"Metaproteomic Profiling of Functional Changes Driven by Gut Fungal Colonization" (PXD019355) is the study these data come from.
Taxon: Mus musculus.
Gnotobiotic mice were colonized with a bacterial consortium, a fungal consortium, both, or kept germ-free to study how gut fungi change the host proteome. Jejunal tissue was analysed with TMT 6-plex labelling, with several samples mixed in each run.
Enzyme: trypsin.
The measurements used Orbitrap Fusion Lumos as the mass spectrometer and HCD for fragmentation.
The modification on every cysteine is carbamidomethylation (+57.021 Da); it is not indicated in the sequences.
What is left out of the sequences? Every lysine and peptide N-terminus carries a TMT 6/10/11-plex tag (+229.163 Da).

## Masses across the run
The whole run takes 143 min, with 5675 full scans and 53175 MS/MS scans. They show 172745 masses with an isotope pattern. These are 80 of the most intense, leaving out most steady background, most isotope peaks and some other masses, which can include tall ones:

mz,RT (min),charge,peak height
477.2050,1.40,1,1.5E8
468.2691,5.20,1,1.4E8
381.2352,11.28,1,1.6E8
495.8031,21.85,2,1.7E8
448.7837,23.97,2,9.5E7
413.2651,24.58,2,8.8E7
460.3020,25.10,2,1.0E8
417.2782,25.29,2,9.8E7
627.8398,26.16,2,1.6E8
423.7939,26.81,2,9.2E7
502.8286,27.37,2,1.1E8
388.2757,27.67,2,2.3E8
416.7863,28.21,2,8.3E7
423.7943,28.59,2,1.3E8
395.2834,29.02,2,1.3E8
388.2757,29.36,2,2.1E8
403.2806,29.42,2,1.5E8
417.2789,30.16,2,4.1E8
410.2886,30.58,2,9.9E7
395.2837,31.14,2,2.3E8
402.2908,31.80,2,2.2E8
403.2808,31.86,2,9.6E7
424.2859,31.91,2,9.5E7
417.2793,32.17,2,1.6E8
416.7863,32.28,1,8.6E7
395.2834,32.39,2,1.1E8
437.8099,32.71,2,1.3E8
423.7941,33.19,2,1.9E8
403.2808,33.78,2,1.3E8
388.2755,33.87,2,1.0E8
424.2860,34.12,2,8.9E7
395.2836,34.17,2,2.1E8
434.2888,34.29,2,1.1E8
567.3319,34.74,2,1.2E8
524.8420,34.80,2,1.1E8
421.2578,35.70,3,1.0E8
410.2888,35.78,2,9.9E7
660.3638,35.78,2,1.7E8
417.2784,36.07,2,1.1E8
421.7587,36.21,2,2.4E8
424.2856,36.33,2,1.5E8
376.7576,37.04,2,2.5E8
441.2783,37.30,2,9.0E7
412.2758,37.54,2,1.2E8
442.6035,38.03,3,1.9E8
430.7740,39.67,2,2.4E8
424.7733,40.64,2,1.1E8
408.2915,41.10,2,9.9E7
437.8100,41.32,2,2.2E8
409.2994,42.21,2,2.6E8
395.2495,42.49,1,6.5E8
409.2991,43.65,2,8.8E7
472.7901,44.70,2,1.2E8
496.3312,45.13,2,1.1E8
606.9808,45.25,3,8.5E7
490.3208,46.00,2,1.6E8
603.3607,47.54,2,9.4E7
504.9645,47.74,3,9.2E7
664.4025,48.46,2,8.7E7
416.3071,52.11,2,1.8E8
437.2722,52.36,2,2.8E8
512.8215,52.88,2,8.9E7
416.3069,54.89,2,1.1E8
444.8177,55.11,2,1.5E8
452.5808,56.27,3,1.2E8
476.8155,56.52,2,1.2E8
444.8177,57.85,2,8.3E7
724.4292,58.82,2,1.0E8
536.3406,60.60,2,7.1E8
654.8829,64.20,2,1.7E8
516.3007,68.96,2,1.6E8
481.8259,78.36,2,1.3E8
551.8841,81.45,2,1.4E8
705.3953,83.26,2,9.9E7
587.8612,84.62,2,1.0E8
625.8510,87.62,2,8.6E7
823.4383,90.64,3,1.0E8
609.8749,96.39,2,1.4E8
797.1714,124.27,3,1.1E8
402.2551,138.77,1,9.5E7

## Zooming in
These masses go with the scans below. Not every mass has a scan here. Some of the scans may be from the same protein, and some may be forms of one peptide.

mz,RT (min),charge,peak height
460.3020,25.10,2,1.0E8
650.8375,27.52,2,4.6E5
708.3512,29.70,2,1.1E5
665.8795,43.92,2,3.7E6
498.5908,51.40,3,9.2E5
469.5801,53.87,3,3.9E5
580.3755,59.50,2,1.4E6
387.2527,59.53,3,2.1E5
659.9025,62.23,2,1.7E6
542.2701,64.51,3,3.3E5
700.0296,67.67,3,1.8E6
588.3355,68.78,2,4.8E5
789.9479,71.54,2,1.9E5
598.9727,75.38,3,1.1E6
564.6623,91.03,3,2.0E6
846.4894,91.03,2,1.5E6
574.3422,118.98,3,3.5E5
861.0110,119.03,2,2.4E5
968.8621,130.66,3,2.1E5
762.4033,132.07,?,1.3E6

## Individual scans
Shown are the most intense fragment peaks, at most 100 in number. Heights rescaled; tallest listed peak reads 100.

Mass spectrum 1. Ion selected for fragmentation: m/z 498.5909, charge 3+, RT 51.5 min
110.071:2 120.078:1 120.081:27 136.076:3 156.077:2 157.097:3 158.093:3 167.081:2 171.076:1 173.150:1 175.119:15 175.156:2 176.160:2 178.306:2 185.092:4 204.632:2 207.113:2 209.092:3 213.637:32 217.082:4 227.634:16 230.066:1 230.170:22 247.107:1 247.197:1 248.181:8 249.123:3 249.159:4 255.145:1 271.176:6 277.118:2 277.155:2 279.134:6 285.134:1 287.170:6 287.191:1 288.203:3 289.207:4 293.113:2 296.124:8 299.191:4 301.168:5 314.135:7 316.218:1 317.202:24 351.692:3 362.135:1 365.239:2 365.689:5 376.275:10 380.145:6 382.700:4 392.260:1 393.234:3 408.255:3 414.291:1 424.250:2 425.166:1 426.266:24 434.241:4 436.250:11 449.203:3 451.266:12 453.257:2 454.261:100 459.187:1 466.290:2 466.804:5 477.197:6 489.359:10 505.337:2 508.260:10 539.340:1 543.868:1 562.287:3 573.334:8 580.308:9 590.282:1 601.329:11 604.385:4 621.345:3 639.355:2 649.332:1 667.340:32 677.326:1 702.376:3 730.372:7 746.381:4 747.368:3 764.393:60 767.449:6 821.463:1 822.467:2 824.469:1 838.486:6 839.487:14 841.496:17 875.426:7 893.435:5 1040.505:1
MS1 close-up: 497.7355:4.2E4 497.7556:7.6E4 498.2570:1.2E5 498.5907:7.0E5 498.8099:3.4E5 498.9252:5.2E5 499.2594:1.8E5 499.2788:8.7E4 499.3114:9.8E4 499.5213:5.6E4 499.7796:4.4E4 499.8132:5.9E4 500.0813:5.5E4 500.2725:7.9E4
Matches:
1. SHFEPSEYIR 0.99
From: Aconitate hydratase, mitochondrial (Aco2, Q99KI0)
Labelled peaks:
* 175.119 = y1
* 288.203 = y2
* 451.266 = y3
* 580.308 = y4
* 667.340 = y5
* 764.393 = y6
* 382.700 = y6²⁺
* 893.435 = y7
* 1040.505 = y8
* 317.202 = b1
* 454.261 = b2
* 227.634 = b2²⁺
* 601.329 = b3
* 301.168 = b3²⁺
* 730.372 = b4
* 365.689 = b4²⁺
* 158.093 = y1-NH3
* 271.176 = y2-NH3
* 434.241 = y3-NH3
* 649.332 = y5-H2O
* 746.381 = y6-H2O
* 747.368 = y6-NH3
* 875.426 = y7-H2O
* 436.250 = b2-H2O
* 289.207 = a1
* 426.266 = a2
* 573.334 = a3
* 702.376 = a4
* 157.097 = internal-PS-CO
* 167.081 = internal-PS-H2O
* 185.092 = internal-PS
* 217.082 = internal-SE
* 249.123 = internal-FE-CO
* 249.159 = internal-YI-CO
* 277.118 = internal-FE
* 277.155 = internal-YI
* 285.134 = internal-HF
* 293.113 = internal-EY
* 296.124 = internal-EPS-H2O
* 314.135 = internal-EPS
* 362.135 = internal-SEY-H2O
* 380.145 = internal-SEY
* 477.197 = internal-PSEY
* 590.282 = internal-PSEYI
* 110.071 = imm H
* 120.081 = imm F
* 136.076 = imm Y
* 230.170 = cleaved tag

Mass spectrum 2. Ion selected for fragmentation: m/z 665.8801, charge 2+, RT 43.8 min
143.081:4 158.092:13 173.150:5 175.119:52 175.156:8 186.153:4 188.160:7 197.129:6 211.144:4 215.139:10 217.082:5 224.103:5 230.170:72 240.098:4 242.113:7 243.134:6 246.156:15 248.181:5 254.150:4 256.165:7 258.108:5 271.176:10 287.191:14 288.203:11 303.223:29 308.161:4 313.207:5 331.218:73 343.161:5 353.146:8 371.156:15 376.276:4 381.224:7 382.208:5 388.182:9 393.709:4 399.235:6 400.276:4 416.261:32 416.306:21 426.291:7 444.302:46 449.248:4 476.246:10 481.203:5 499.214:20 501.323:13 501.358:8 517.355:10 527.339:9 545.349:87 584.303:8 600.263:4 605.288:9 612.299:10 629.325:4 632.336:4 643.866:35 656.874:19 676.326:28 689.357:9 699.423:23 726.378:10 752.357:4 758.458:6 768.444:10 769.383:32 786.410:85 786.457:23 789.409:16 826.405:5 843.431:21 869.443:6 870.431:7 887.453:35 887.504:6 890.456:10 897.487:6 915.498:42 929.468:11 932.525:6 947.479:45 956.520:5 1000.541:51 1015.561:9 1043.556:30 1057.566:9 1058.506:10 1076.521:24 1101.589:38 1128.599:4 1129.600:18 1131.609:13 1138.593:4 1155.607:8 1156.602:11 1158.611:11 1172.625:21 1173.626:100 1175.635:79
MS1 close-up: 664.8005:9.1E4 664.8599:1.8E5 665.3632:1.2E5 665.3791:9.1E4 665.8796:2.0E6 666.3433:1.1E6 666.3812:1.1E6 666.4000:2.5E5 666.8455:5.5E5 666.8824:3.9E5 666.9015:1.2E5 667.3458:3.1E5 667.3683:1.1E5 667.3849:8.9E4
Matches:
1. TITPGSEQIR 0.99
From: Aconitate hydratase, mitochondrial (Aco2, Q99KI0)
Labelled peaks:
* 175.119 = y1
* 288.203 = y2
* 416.261 = y3
* 632.336 = y5
* 689.357 = y6
* 786.410 = y7
* 393.709 = y7²⁺
* 887.453 = y8
* 1000.541 = y9
* 331.218 = b1
* 444.302 = b2
* 545.349 = b3
* 699.423 = b5
* 786.457 = b6
* 915.498 = b7
* 1043.556 = b8
* 158.092 = y1-NH3
* 271.176 = y2-NH3
* 399.235 = y3-NH3
* 308.161 = y5-NH3²⁺
* 769.383 = y7-NH3
* 869.443 = y8-H2O
* 870.431 = y8-NH3
* 426.291 = b2-H2O
* 527.339 = b3-H2O
* 768.444 = b6-H2O
* 897.487 = b7-H2O
* 303.223 = a1
* 416.306 = a2
* 517.355 = a3
* 758.458 = a6
* 887.504 = a7
* 1015.561 = a8
* 656.874 = precursor-H2O²⁺
* 197.129 = internal-IT-H2O
* 215.139 = internal-IT
* 217.082 = internal-SE
* 224.103 = internal-PGS-H2O
* 240.098 = internal-EQ-H2O
* 242.113 = internal-PGS
* 258.108 = internal-EQ
* 343.161 = internal-TPGS
* 371.156 = internal-PGSE
* 499.214 = internal-PGSEQ
* 612.299 = internal-PGSEQI
* 230.170 = cleaved tag

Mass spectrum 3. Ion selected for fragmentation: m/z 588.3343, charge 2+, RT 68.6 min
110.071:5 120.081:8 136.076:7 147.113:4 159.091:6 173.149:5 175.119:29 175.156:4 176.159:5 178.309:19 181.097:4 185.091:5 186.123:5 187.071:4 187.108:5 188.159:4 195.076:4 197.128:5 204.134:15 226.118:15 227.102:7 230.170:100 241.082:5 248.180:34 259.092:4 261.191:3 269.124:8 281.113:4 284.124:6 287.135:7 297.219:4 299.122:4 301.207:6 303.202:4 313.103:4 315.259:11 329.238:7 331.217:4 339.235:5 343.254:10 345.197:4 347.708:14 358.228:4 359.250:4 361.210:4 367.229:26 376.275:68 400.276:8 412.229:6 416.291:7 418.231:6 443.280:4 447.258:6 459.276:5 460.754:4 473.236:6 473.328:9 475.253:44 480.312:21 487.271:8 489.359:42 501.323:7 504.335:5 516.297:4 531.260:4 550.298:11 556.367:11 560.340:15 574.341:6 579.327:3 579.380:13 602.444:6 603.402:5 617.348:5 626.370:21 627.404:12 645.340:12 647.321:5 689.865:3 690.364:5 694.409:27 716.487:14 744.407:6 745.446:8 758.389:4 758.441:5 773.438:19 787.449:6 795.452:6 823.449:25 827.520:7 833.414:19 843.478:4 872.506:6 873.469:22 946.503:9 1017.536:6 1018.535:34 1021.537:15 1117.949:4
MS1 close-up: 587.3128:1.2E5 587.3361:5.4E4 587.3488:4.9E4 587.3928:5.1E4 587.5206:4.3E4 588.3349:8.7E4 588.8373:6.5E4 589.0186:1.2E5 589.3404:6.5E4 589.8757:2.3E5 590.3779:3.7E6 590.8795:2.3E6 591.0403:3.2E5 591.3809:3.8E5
Matches:
1. LGPEFVER 0.65
2. another sequence or form 0.35
From: 5'(3')-deoxyribonucleotidase, cytosolic type (Nt5c, Q9JM14), if the peptide is right
Labelled peaks:
* 175.119 = y1
* 550.298 = y4
* 833.414 = y7
* 343.254 = b1
* 400.276 = b2
* 626.370 = b4
* 773.438 = b5
* 872.506 = b6
* 287.135 = y2-NH3
* 758.389 = y6-H2O
* 315.259 = a1
* 745.446 = a5
* 579.327 = precursor-H2O²⁺
* 120.081 = imm F
* 230.170 = cleaved tag

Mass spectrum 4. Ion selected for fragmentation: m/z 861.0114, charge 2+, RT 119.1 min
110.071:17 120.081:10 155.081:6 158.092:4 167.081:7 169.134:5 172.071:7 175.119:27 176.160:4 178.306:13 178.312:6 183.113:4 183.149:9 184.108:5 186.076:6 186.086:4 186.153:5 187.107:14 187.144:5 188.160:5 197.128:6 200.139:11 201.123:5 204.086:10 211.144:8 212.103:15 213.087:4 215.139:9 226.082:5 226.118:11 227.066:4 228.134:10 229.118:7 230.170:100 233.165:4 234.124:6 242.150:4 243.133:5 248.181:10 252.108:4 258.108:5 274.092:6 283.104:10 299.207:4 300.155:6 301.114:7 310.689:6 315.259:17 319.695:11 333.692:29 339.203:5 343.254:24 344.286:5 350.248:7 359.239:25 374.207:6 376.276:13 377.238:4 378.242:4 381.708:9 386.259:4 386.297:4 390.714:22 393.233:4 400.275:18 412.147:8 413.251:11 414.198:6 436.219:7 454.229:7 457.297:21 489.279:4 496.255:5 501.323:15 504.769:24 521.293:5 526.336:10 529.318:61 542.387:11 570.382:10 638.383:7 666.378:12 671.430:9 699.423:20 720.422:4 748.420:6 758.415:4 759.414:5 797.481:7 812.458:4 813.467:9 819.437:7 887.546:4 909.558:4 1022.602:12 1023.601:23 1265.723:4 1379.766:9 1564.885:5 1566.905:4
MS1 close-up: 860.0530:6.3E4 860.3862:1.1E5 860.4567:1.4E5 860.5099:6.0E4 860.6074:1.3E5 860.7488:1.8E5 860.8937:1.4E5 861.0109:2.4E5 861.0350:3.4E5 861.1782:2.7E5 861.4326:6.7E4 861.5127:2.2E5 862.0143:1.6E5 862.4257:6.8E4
Matches:
1. LNLEPIPGALDALR 0.99
From: 5'(3')-deoxyribonucleotidase, cytosolic type (Nt5c, Q9JM14)
Labelled peaks:
* 175.119 = y1
* 359.239 = y3
* 812.458 = y8
* 1022.602 = y10
* 343.254 = b1
* 457.297 = b2
* 570.382 = b3
* 699.423 = b4
* 909.558 = b6
* 158.092 = y1-NH3
* 315.259 = a1
* 542.387 = a3
* 671.430 = a4
* 230.170 = cleaved tag

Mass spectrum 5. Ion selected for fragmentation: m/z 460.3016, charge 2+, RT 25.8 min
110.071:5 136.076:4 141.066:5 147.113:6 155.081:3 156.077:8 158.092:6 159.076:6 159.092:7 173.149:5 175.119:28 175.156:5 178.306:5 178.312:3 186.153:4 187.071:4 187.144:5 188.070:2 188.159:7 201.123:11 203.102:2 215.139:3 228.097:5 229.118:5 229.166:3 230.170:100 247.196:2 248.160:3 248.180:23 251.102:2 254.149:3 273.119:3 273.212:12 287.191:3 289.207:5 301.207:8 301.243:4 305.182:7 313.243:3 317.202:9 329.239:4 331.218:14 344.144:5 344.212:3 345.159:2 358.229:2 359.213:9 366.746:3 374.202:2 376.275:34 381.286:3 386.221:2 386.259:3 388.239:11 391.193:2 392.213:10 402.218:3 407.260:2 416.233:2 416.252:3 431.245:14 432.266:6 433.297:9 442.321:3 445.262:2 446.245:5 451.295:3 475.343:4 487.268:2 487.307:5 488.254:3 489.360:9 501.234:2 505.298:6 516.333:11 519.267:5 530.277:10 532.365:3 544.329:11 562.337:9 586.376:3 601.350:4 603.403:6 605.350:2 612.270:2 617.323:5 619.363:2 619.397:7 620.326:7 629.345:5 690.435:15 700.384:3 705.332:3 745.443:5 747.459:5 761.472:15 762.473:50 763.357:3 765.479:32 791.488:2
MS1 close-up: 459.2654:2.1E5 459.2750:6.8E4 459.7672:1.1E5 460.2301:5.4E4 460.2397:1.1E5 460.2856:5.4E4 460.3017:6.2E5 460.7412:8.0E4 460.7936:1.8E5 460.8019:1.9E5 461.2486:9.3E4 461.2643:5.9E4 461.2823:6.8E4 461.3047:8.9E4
Matches: not identified

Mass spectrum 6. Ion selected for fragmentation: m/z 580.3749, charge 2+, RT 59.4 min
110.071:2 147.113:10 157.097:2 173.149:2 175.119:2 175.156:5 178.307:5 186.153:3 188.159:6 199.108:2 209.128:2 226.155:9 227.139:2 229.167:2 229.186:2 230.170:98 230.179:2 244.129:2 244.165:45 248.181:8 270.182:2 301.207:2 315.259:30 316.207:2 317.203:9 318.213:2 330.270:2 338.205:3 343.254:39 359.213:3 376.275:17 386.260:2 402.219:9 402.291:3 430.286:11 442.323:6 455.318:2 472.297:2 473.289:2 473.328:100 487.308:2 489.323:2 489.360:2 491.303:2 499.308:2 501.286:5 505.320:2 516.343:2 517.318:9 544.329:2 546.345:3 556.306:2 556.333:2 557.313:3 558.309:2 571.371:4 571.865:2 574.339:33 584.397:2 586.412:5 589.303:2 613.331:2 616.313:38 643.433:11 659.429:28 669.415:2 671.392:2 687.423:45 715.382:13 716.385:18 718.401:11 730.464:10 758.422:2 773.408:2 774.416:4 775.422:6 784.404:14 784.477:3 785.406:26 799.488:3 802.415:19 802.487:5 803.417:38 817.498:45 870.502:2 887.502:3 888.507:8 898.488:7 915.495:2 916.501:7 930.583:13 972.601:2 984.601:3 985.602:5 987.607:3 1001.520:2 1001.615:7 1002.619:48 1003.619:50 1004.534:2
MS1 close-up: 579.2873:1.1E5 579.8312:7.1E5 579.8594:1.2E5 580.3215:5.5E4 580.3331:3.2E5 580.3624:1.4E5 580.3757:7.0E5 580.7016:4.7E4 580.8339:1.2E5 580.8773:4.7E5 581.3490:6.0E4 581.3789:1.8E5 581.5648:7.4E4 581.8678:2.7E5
Matches:
1. ISSGLPK 0.99
From: Aconitate hydratase, mitochondrial (Aco2, Q99KI0)
Labelled peaks:
* 376.275 = y1
* 473.328 = y2
* 586.412 = y3
* 643.433 = y4
* 730.464 = y5
* 817.498 = y6
* 343.254 = b1
* 430.286 = b2
* 517.318 = b3
* 574.339 = b4
* 687.423 = b5
* 784.477 = b6
* 455.318 = y2-H2O
* 799.488 = y6-H2O
* 499.308 = b3-H2O
* 556.333 = b4-H2O
* 669.415 = b5-H2O
* 315.259 = a1
* 402.291 = a2
* 489.323 = a3
* 546.345 = a4
* 659.429 = a5
* 571.371 = precursor-H2O²⁺
* 571.865 = precursor-NH3²⁺
* 230.170 = cleaved tag

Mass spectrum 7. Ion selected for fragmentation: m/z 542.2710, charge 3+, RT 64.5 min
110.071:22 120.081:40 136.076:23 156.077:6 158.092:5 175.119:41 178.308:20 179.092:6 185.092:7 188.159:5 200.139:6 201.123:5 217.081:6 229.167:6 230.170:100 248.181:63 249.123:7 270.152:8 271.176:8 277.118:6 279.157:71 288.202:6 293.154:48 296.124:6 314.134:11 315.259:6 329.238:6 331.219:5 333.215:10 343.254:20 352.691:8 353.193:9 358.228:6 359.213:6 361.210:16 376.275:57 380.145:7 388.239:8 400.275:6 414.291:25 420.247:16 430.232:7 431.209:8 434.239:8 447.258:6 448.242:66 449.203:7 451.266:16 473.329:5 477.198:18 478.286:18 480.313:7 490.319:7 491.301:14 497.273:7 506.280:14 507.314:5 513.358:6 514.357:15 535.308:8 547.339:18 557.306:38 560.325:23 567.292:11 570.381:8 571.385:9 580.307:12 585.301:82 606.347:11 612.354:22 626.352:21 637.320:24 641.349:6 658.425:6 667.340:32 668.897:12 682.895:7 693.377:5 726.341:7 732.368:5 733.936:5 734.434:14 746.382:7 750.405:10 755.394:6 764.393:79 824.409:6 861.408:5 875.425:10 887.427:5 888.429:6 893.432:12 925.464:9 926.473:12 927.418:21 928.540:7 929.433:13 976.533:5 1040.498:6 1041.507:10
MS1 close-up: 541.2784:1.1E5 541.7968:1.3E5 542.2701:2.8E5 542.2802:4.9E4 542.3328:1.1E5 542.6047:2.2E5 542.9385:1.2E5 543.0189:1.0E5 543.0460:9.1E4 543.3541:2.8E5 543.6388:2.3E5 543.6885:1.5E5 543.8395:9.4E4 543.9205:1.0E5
Against scan 1, the neutral mass is about 131.04 Da heavier. The peaks in common include scan 1's y1, y2, y3, y4, y5, y6, y7 and y8. Shifted by that mass, divided by the ion's charge: that scan's b1 to 448.242 (b2 here), b2 to 585.301 (b3 here), b2²⁺ to 293.154 (b3²⁺ here), b3 to 732.368 (b4 here), b4 to 861.408 (b5 here).
Matches:
1. MSHFEPSEYIR 0.99
From: Aconitate hydratase, mitochondrial (Aco2, Q99KI0)
Labelled peaks:
* 175.119 = y1
* 288.202 = y2
* 451.266 = y3
* 580.307 = y4
* 667.340 = y5
* 764.393 = y6
* 893.432 = y7
* 1040.498 = y8
* 361.210 = b1
* 448.242 = b2
* 585.301 = b3
* 293.154 = b3²⁺
* 732.368 = b4
* 861.408 = b5
* 431.209 = b5²⁺
* 158.092 = y1-NH3
* 271.176 = y2-NH3
* 434.239 = y3-NH3
* 746.382 = y6-H2O
* 875.425 = y7-H2O
* 430.232 = b2-H2O
* 567.292 = b3-H2O
* 333.215 = a1
* 420.247 = a2
* 557.306 = a3
* 185.092 = internal-PS
* 217.081 = internal-SE
* 249.123 = internal-FE-CO
* 277.118 = internal-FE
* 296.124 = internal-EPS-H2O
* 314.134 = internal-EPS
* 380.145 = internal-SEY
* 477.198 = internal-PSEY
* 110.071 = imm H
* 120.081 = imm F
* 136.076 = imm Y
* 230.170 = cleaved tag

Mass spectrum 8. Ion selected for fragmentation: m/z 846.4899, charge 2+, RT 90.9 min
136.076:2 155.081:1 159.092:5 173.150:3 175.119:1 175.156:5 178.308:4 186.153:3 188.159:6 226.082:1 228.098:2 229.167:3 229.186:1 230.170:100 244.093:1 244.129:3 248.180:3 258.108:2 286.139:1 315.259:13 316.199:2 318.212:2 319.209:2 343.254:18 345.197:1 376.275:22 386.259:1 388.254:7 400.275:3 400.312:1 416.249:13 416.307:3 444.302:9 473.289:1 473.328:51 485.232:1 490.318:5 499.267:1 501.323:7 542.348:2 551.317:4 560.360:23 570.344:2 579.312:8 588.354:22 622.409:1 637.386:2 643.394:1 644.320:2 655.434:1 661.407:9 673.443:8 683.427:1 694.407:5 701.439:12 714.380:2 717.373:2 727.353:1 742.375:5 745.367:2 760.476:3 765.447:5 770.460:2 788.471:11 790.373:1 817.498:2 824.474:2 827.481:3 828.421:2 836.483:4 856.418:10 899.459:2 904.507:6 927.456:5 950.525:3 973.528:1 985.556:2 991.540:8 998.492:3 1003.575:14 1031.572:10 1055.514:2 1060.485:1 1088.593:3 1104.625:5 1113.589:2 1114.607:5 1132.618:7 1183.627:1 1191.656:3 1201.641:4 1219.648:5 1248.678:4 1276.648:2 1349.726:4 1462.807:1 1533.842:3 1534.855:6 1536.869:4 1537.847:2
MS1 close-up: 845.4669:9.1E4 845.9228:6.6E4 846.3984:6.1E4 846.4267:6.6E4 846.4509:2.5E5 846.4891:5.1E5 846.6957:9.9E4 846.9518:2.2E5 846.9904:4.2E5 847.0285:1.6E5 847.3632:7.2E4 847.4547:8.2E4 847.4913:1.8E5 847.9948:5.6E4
Matches:
1. LTGSLSGWTSPK 0.99
From: Aconitate hydratase, mitochondrial (Aco2, Q99KI0)
Labelled peaks:
* 376.275 = y1
* 473.328 = y2
* 560.360 = y3
* 661.407 = y4
* 904.507 = y6
* 991.540 = y7
* 1104.625 = y8
* 1191.656 = y9
* 1248.678 = y10
* 1349.726 = y11
* 343.254 = b1
* 444.302 = b2
* 501.323 = b3
* 588.354 = b4
* 701.439 = b5
* 788.471 = b6
* 1031.572 = b8
* 1132.618 = b9
* 1219.648 = b10
* 542.348 = y3-H2O
* 643.394 = y4-H2O
* 973.528 = y7-H2O
* 570.344 = b4-H2O
* 683.427 = b5-H2O
* 770.460 = b6-H2O
* 827.481 = b7-H2O
* 1114.607 = b9-H2O
* 1201.641 = b10-H2O
* 315.259 = a1
* 416.307 = a2
* 673.443 = a5
* 760.476 = a6
* 1003.575 = a8
* 286.139 = internal-TSP
* 159.092 = imm W
* 230.170 = cleaved tag
Further peaks fit a co-eluting peptide: WYYNAAGFNK, 2+, precursor 846.45. Ions: y2 490.318, b2 579.312, y3 637.386, y4 694.407, b3 742.375, y5 765.447, y6 836.483, b4 856.418, b5 927.456, y7 950.525, b6 998.492, b7 1055.514, y8 1113.589, y9 1276.648

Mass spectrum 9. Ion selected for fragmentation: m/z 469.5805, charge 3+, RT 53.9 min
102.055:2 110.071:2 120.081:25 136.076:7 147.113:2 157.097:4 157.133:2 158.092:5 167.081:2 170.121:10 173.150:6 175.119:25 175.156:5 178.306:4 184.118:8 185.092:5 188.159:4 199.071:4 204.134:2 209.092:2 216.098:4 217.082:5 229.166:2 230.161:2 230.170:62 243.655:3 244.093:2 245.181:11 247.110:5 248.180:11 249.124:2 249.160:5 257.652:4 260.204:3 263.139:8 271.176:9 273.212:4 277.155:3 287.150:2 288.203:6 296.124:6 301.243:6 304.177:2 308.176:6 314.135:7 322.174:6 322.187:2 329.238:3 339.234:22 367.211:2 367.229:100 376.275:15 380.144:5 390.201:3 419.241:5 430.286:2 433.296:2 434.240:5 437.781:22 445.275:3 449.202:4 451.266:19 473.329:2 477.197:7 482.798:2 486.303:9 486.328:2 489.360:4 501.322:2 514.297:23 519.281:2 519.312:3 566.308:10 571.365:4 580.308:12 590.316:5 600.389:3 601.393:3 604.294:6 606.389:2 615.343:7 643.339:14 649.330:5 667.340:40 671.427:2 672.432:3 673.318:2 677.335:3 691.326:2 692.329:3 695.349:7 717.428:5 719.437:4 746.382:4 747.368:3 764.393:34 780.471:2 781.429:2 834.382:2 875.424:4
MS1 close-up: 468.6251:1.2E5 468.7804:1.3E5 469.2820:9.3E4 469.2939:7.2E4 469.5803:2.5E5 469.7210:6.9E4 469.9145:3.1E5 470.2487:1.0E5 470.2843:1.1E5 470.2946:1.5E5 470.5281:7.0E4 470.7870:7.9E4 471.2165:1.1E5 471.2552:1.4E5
Relative to scan 1, the neutral mass is about 87.03 Da lighter. The peaks in common include that scan's y1, y2, y3, y4, y5 and y6. Moved by the same mass, divided by the ion's charge: that scan's b2 to 367.229 (b1 here), b2²⁺ to 184.118 (b1²⁺ here), b3 to 514.297 (b2 here), b3²⁺ to 257.652 (b2²⁺ here), b4 to 643.339 (b3 here).
Matches:
1. HFEPSEYIR 0.99
From: Aconitate hydratase, mitochondrial (Aco2, Q99KI0)
Labelled peaks:
* 175.119 = y1
* 288.203 = y2
* 451.266 = y3
* 580.308 = y4
* 667.340 = y5
* 764.393 = y6
* 367.229 = b1
* 184.118 = b1²⁺
* 514.297 = b2
* 257.652 = b2²⁺
* 643.339 = b3
* 322.174 = b3²⁺
* 158.092 = y1-NH3
* 271.176 = y2-NH3
* 434.240 = y3-NH3
* 649.330 = y5-H2O
* 746.382 = y6-H2O
* 747.368 = y6-NH3
* 875.424 = y7-H2O
* 339.234 = a1
* 486.303 = a2
* 615.343 = a3
* 157.097 = internal-PS-CO
* 167.081 = internal-PS-H2O
* 185.092 = internal-PS
* 199.071 = internal-SE-H2O
* 217.082 = internal-SE
* 249.160 = internal-YI-CO
* 277.155 = internal-YI
* 296.124 = internal-EPS-H2O
* 314.135 = internal-EPS
* 380.144 = internal-SEY
* 477.197 = internal-PSEY
* 102.055 = imm E
* 110.071 = imm H
* 120.081 = imm F
* 136.076 = imm Y
* 230.170 = cleaved tag

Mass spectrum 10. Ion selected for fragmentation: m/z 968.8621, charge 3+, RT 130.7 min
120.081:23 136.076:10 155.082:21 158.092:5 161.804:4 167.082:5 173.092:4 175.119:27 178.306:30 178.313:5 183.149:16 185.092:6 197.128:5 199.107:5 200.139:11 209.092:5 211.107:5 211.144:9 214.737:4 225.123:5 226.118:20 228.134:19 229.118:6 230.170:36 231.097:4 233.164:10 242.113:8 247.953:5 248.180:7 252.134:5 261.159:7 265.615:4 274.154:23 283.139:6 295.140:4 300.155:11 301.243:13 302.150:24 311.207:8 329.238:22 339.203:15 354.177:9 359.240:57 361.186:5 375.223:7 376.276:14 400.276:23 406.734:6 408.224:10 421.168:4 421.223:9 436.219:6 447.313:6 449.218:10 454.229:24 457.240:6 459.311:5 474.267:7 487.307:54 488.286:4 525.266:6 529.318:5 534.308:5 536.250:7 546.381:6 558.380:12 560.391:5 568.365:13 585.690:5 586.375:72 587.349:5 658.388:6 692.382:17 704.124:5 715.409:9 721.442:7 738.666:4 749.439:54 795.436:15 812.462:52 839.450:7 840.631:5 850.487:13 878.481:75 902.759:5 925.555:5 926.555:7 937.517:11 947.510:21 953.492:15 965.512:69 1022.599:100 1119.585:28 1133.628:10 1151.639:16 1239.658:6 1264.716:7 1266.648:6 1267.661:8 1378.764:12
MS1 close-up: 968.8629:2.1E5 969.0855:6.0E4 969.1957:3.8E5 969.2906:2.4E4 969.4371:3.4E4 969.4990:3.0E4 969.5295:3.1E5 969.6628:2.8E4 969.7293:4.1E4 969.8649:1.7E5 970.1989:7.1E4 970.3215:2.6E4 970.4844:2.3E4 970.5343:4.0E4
Against scan 4, the neutral mass is about 1183.56 Da heavier. Recurring here: scan 4's y1, y3, y8 and y10.
Matches:
1. VASVYESPGFFLNLEPIPGALDALR 0.99
From: 5'(3')-deoxyribonucleotidase, cytosolic type (Nt5c, Q9JM14)
Labelled peaks:
* 175.119 = y1
* 359.240 = y3
* 474.267 = y4
* 587.349 = y5
* 658.388 = y6
* 715.409 = y7
* 812.462 = y8
* 406.734 = y8²⁺
* 1022.599 = y10
* 1151.639 = y11
* 1264.716 = y12
* 1378.764 = y13
* 329.238 = b1
* 400.276 = b2
* 487.307 = b3
* 586.375 = b4
* 749.439 = b5
* 878.481 = b6
* 965.512 = b7
* 1119.585 = b9
* 1266.648 = b10
* 158.092 = y1-NH3
* 457.240 = y4-NH3
* 795.436 = y8-NH3
* 1133.628 = y11-H2O
* 568.365 = b4-H2O
* 947.510 = b7-H2O
* 301.243 = a1
* 459.311 = a3
* 558.380 = a4
* 721.442 = a5
* 850.487 = a6
* 937.517 = a7
* 155.082 = internal-PG
* 167.082 = internal-SP-H2O
* 183.149 = internal-PI-CO
* 185.092 = internal-SP
* 200.139 = internal-LN-CO
* 211.144 = internal-PI
* 226.118 = internal-PGA
* 228.134 = internal-LN
* 229.118 = internal-LD
* 233.164 = internal-FL-CO
* 242.113 = internal-SPG
* 261.159 = internal-FL
* 300.155 = internal-ALD
* 302.150 = internal-PGF
* 339.203 = internal-IPGA
* 408.224 = internal-FFL
* 449.218 = internal-PGFF
* 454.229 = internal-NLEP
* 488.286 = internal-FLNL
* 525.266 = internal-PGALDA
* 120.081 = imm F
* 136.076 = imm Y
* 230.170 = cleaved tag
* 1267.661 = b10 M+1

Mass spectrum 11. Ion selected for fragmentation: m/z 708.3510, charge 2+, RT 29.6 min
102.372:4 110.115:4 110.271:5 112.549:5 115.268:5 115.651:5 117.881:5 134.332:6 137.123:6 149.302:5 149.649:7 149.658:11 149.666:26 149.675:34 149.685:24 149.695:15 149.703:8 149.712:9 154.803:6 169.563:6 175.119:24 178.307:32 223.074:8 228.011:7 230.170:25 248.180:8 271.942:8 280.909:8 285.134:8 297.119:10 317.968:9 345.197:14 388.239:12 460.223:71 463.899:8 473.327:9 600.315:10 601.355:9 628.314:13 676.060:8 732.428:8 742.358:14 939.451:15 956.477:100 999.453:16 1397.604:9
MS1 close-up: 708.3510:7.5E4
Matches:
1. DDPANQEIER 0.99
From: Aconitate hydratase, mitochondrial (Aco2, Q99KI0)
Labelled peaks:
* 175.119 = y1
* 956.477 = y8
* 345.197 = b1
* 460.223 = b2
* 628.314 = b4
* 742.358 = b5
* 999.453 = b7
* 939.451 = y8-NH3
* 600.315 = a4
* 230.170 = cleaved tag

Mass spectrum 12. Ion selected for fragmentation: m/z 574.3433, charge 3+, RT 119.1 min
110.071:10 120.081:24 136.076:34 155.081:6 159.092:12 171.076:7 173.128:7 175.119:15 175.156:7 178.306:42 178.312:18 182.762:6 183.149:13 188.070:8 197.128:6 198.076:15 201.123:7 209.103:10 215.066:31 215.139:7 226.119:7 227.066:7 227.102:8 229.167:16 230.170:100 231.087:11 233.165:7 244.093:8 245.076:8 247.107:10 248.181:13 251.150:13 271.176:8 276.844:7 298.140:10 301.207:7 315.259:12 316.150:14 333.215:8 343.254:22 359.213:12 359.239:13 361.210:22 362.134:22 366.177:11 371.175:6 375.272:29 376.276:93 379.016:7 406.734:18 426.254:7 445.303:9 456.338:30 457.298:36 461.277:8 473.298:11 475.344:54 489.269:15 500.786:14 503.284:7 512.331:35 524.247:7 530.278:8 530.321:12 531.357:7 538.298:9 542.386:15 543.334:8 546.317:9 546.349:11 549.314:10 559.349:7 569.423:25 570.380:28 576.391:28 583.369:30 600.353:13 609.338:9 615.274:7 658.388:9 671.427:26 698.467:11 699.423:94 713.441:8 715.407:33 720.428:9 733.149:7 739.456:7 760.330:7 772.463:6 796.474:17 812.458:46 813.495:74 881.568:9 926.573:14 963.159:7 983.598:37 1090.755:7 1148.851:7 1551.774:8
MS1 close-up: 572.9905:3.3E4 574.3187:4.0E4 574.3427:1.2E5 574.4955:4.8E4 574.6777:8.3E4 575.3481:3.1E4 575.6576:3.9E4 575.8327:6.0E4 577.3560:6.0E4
Same neutral mass as scan 4, in a different charge state and at about the same time. Recurring here: scan 4's b1, b2, b3, b4, y1, y3 and y8.
Matches:
1. LNLEPIPGALDALR 0.99
From: 5'(3')-deoxyribonucleotidase, cytosolic type (Nt5c, Q9JM14)
Labelled peaks:
* 175.119 = y1
* 359.239 = y3
* 658.388 = y6
* 715.407 = y7
* 812.458 = y8
* 406.734 = y8²⁺
* 343.254 = b1
* 457.298 = b2
* 570.380 = b3
* 699.423 = b4
* 796.474 = b5
* 271.176 = y2-NH3
* 503.284 = y10-NH3²⁺
* 315.259 = a1
* 542.386 = a3
* 671.427 = a4
* 226.119 = internal-PGA
* 230.170 = cleaved tag

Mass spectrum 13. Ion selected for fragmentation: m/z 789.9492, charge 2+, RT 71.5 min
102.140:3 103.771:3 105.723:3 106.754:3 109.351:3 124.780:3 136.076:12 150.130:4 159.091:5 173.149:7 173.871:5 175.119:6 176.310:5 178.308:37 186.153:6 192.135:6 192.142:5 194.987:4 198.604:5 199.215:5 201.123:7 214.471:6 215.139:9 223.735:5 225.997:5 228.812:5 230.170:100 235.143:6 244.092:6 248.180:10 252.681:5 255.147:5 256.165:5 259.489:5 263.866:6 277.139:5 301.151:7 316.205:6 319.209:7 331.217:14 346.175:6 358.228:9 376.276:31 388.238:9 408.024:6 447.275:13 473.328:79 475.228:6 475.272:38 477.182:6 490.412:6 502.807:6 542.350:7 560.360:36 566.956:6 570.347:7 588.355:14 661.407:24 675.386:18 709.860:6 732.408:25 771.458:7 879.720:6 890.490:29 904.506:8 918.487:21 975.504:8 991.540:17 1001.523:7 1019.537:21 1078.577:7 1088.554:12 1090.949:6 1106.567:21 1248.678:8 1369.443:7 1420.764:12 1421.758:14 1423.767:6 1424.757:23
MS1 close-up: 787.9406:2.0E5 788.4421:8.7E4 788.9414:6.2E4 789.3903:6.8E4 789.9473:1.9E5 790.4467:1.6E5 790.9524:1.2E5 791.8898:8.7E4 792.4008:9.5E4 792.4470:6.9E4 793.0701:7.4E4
Compared with scan 8, the neutral mass is about 113.08 Da lighter. The peaks in common include that scan's y1, y2, y3, y4, y6, y7 and y10. Moved by the same mass: that scan's b2 to 331.217 (b1 here), b3 to 388.238 (b2 here), b4 to 475.272 (b3 here), b5 to 588.355 (b4 here), b6 to 675.386 (b5 here).
Matches:
1. TGSLSGWTSPK 0.99
From: Aconitate hydratase, mitochondrial (Aco2, Q99KI0)
Labelled peaks:
* 376.276 = y1
* 473.328 = y2
* 560.360 = y3
* 661.407 = y4
* 904.506 = y6
* 991.540 = y7
* 1248.678 = y10
* 331.217 = b1
* 388.238 = b2
* 475.272 = b3
* 588.355 = b4
* 675.386 = b5
* 732.408 = b6
* 918.487 = b7
* 1019.537 = b8
* 1106.567 = b9
* 542.350 = y3-H2O
* 570.347 = b4-H2O
* 1001.523 = b8-H2O
* 1088.554 = b9-H2O
* 447.275 = a3
* 890.490 = a7
* 1078.577 = a9
* 201.123 = internal-SL
* 159.091 = imm W
* 230.170 = cleaved tag

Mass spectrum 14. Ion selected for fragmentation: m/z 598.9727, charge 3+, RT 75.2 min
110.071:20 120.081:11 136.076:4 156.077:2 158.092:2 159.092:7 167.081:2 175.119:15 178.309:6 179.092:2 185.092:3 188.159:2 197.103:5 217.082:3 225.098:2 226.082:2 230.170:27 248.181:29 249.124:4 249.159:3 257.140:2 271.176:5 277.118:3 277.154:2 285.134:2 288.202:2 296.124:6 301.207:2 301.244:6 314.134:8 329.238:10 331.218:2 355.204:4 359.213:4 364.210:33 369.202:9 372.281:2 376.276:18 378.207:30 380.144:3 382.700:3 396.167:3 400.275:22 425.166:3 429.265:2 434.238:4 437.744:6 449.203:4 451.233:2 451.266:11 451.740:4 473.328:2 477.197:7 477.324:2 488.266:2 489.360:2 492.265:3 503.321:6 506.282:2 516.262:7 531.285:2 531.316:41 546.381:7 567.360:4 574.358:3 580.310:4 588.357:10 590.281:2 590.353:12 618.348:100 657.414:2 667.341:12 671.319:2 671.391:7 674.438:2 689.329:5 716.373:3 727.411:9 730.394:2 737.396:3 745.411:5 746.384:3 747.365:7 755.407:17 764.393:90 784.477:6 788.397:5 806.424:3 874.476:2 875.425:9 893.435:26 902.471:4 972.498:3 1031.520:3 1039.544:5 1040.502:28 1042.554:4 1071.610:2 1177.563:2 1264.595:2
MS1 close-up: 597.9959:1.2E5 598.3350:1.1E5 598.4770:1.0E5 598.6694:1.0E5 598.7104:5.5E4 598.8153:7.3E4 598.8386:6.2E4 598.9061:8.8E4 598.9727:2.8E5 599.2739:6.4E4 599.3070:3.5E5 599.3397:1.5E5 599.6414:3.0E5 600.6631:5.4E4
Compared with scan 7, this peptide measures about 170.11 Da heavier. Shared peaks include that scan's y1, y2, y3, y4, y5, y6, y7 and y8. Moved by the same mass, divided by the ion's charge: that scan's b1 to 531.316 (b3 here), b2 to 618.348 (b4 here), b3 to 755.407 (b5 here), b3²⁺ to 378.207 (b5²⁺ here), b4 to 902.471 (b6 here).
Matches:
1. VAMSHFEPSEYIR 0.99
From: Aconitate hydratase, mitochondrial (Aco2, Q99KI0)
Labelled peaks:
* 175.119 = y1
* 288.202 = y2
* 451.266 = y3
* 580.310 = y4
* 667.341 = y5
* 764.393 = y6
* 382.700 = y6²⁺
* 893.435 = y7
* 1040.502 = y8
* 1177.563 = y9
* 1264.595 = y10
* 329.238 = b1
* 400.275 = b2
* 531.316 = b3
* 618.348 = b4
* 755.407 = b5
* 378.207 = b5²⁺
* 902.471 = b6
* 451.740 = b6²⁺
* 1031.520 = b7
* 516.262 = b7²⁺
* 158.092 = y1-NH3
* 271.176 = y2-NH3
* 434.238 = y3-NH3
* 746.384 = y6-H2O
* 747.365 = y6-NH3
* 875.425 = y7-H2O
* 737.396 = b5-H2O
* 369.202 = b5-H2O²⁺
* 301.244 = a1
* 372.281 = a2
* 503.321 = a3
* 590.353 = a4
* 727.411 = a5
* 874.476 = a6
* 167.081 = internal-PS-H2O
* 185.092 = internal-PS
* 197.103 = internal-SH-CO
* 217.082 = internal-SE
* 225.098 = internal-SH
* 249.124 = internal-FE-CO
* 249.159 = internal-YI-CO
* 257.140 = internal-HF-CO
* 277.118 = internal-FE
* 277.154 = internal-YI
* 285.134 = internal-HF
* 296.124 = internal-EPS-H2O
* 314.134 = internal-EPS
* 380.144 = internal-SEY
* 477.197 = internal-PSEY
* 590.281 = internal-PSEYI
* 110.071 = imm H
* 120.081 = imm F
* 136.076 = imm Y
* 230.170 = cleaved tag

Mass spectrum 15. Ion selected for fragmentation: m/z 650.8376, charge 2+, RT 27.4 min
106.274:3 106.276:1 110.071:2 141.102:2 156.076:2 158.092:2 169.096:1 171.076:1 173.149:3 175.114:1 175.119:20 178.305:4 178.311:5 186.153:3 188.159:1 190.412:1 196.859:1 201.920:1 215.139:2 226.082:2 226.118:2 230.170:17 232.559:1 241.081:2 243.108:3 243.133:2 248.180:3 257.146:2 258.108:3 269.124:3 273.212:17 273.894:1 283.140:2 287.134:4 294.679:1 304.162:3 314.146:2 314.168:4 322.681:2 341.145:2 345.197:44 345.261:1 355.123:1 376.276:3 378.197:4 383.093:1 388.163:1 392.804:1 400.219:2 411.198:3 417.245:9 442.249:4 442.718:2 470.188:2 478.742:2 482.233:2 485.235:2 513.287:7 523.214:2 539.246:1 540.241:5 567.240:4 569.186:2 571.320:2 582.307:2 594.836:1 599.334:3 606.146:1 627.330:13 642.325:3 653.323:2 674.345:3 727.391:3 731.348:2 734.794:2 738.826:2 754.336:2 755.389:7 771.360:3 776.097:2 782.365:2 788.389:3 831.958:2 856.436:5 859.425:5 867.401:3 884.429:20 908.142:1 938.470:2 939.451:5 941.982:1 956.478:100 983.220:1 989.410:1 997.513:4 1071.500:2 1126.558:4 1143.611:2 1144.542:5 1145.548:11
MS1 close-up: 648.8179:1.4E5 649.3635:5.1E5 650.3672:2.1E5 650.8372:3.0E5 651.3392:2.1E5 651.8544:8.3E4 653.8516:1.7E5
Relative to scan 11, the neutral mass is about 115.03 Da lighter. Shared peaks include scan 11's b1, y1 and y8. Shifted by that mass: scan 11's b4 to 513.287 (b3 here), b5 to 627.330 (b4 here), b7 to 884.429 (b6 here).
Matches:
1. DPANQEIER 0.99
From: Aconitate hydratase, mitochondrial (Aco2, Q99KI0)
Labelled peaks:
* 175.119 = y1
* 304.162 = y2
* 417.245 = y3
* 674.345 = y5
* 788.389 = y6
* 859.425 = y7
* 956.478 = y8
* 478.742 = y8²⁺
* 345.197 = b1
* 442.249 = b2
* 513.287 = b3
* 627.330 = b4
* 755.389 = b5
* 884.429 = b6
* 997.513 = b7
* 1126.558 = b8
* 158.092 = y1-NH3
* 287.134 = y2-NH3
* 400.219 = y3-NH3
* 771.360 = y6-NH3
* 938.470 = y8-H2O
* 939.451 = y8-NH3
* 867.401 = b6-NH3
* 599.334 = a4
* 727.391 = a5
* 856.436 = a6
* 642.325 = precursor-NH3²⁺
* 141.102 = internal-PA-CO
* 169.096 = internal-PA
* 215.139 = internal-EI-CO
* 243.108 = internal-NQ
* 243.133 = internal-EI
* 258.108 = internal-QE
* 283.140 = internal-PAN
* 314.146 = internal-ANQ
* 411.198 = internal-PANQ
* 485.235 = internal-NQEI
* 540.241 = internal-PANQE
* 653.323 = internal-PANQEI
* 230.170 = cleaved tag

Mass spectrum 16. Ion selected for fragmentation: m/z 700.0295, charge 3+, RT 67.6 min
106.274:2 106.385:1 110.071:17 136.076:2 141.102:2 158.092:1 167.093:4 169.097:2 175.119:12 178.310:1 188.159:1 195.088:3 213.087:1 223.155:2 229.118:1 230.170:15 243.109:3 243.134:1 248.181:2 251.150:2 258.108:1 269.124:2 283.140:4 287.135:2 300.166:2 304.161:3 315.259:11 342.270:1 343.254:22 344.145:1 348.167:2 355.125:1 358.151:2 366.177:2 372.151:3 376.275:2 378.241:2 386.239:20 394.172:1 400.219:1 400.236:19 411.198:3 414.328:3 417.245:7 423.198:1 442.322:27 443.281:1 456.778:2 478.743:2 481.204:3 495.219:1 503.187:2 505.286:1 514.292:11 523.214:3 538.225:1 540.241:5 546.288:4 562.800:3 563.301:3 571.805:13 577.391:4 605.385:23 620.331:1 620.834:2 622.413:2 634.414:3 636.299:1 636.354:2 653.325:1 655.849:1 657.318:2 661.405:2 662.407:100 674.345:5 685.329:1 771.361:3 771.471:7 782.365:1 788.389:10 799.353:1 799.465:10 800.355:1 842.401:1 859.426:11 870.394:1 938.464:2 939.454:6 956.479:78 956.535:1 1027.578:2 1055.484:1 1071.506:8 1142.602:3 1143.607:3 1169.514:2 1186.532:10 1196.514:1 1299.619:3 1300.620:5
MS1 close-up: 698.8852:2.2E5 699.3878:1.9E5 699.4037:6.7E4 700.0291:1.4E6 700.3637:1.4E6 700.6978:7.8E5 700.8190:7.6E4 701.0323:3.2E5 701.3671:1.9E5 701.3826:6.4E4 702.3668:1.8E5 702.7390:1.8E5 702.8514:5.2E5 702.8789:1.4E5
Compared with scan 11, this peptide measures about 682.38 Da heavier. The peaks in common include that scan's y1 and y8. Shifted by that mass: scan 11's b1 to 1027.578 (b7 here), b2 to 1142.602 (b8 here).
Matches:
1. IVYGHLDDPANQEIER 0.99
From: Aconitate hydratase, mitochondrial (Aco2, Q99KI0)
Labelled peaks:
* 175.119 = y1
* 304.161 = y2
* 417.245 = y3
* 546.288 = y4
* 674.345 = y5
* 788.389 = y6
* 859.426 = y7
* 956.479 = y8
* 478.743 = y8²⁺
* 1071.506 = y9
* 1186.532 = y10
* 1299.619 = y11
* 343.254 = b1
* 442.322 = b2
* 605.385 = b3
* 662.407 = b4
* 799.465 = b5
* 400.236 = b5²⁺
* 456.778 = b6²⁺
* 1027.578 = b7
* 514.292 = b7²⁺
* 1142.602 = b8
* 571.805 = b8²⁺
* 620.331 = b9²⁺
* 655.849 = b10²⁺
* 158.092 = y1-NH3
* 287.135 = y2-NH3
* 400.219 = y3-NH3
* 657.318 = y5-NH3
* 771.361 = y6-NH3
* 842.401 = y7-NH3
* 938.464 = y8-H2O
* 939.454 = y8-NH3
* 1169.514 = y10-NH3
* 505.286 = b7-H2O²⁺
* 562.800 = b8-H2O²⁺
* 315.259 = a1
* 414.328 = a2
* 577.391 = a3
* 634.414 = a4
* 771.471 = a5
* 141.102 = internal-PA-CO
* 167.093 = internal-GH-CO
* 169.097 = internal-PA
* 195.088 = internal-GH
* 213.087 = internal-DP
* 223.155 = internal-HL-CO
* 229.118 = internal-LD
* 243.109 = internal-NQ
* 243.134 = internal-EI
* 251.150 = internal-HL
* 258.108 = internal-QE
* 283.140 = internal-PAN
* 344.145 = internal-LDD
* 358.151 = internal-YGH
* 366.177 = internal-HLD
* 372.151 = internal-NQE
* 411.198 = internal-PANQ
* 423.198 = internal-GHLD
* 481.204 = internal-HLDD
* 540.241 = internal-PANQE
* 653.325 = internal-PANQEI
* 110.071 = imm H
* 136.076 = imm Y
* 230.170 = cleaved tag
* 563.301 = b8-H2O²⁺ M+1
* 620.834 = b9²⁺ M+1
* 1143.607 = b8 M+1
* 1300.620 = y11 M+1

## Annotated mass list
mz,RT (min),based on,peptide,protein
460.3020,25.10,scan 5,no label,-
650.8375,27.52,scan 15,DPANQEIER,Aco2
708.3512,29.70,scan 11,DDPANQEIER,Aco2
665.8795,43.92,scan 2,TITPGSEQIR,Aco2
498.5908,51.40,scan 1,SHFEPSEYIR,Aco2
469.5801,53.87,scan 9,HFEPSEYIR,Aco2
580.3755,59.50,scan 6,ISSGLPK,Aco2
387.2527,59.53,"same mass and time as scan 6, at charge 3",ISSGLPK,Aco2
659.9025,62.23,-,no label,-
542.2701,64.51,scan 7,MSHFEPSEYIR,Aco2
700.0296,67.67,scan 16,IVYGHLDDPANQEIER,Aco2
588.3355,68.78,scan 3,LGPEFVER (uncertain),"Nt5c, if the peptide is right"
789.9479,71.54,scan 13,TGSLSGWTSPK,Aco2
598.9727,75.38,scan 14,VAMSHFEPSEYIR,Aco2
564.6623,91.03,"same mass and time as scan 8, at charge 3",LTGSLSGWTSPK,Aco2
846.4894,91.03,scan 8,LTGSLSGWTSPK,Aco2
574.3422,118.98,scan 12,LNLEPIPGALDALR,Nt5c
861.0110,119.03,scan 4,LNLEPIPGALDALR,Nt5c
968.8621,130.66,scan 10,VASVYESPGFFLNLEPIPGALDALR,Nt5c
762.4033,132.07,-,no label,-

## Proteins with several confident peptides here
- Scans 1, 2, 6, 7, 8, 9, 11, 13, 14, 15 and 16: 11 peptides of Aconitate hydratase, mitochondrial (Aco2, Q99KI0). These scans cover residues 32-44, 69-84, 111-117, 234-245 and 415-424 of its 780 residues.
- Scans 4, 10 and 12: 2 peptides of 5'(3')-deoxyribonucleotidase, cytosolic type (Nt5c, Q9JM14). These scans cover residues 63-87 of its 200 residues. Scan 3 may belong here too.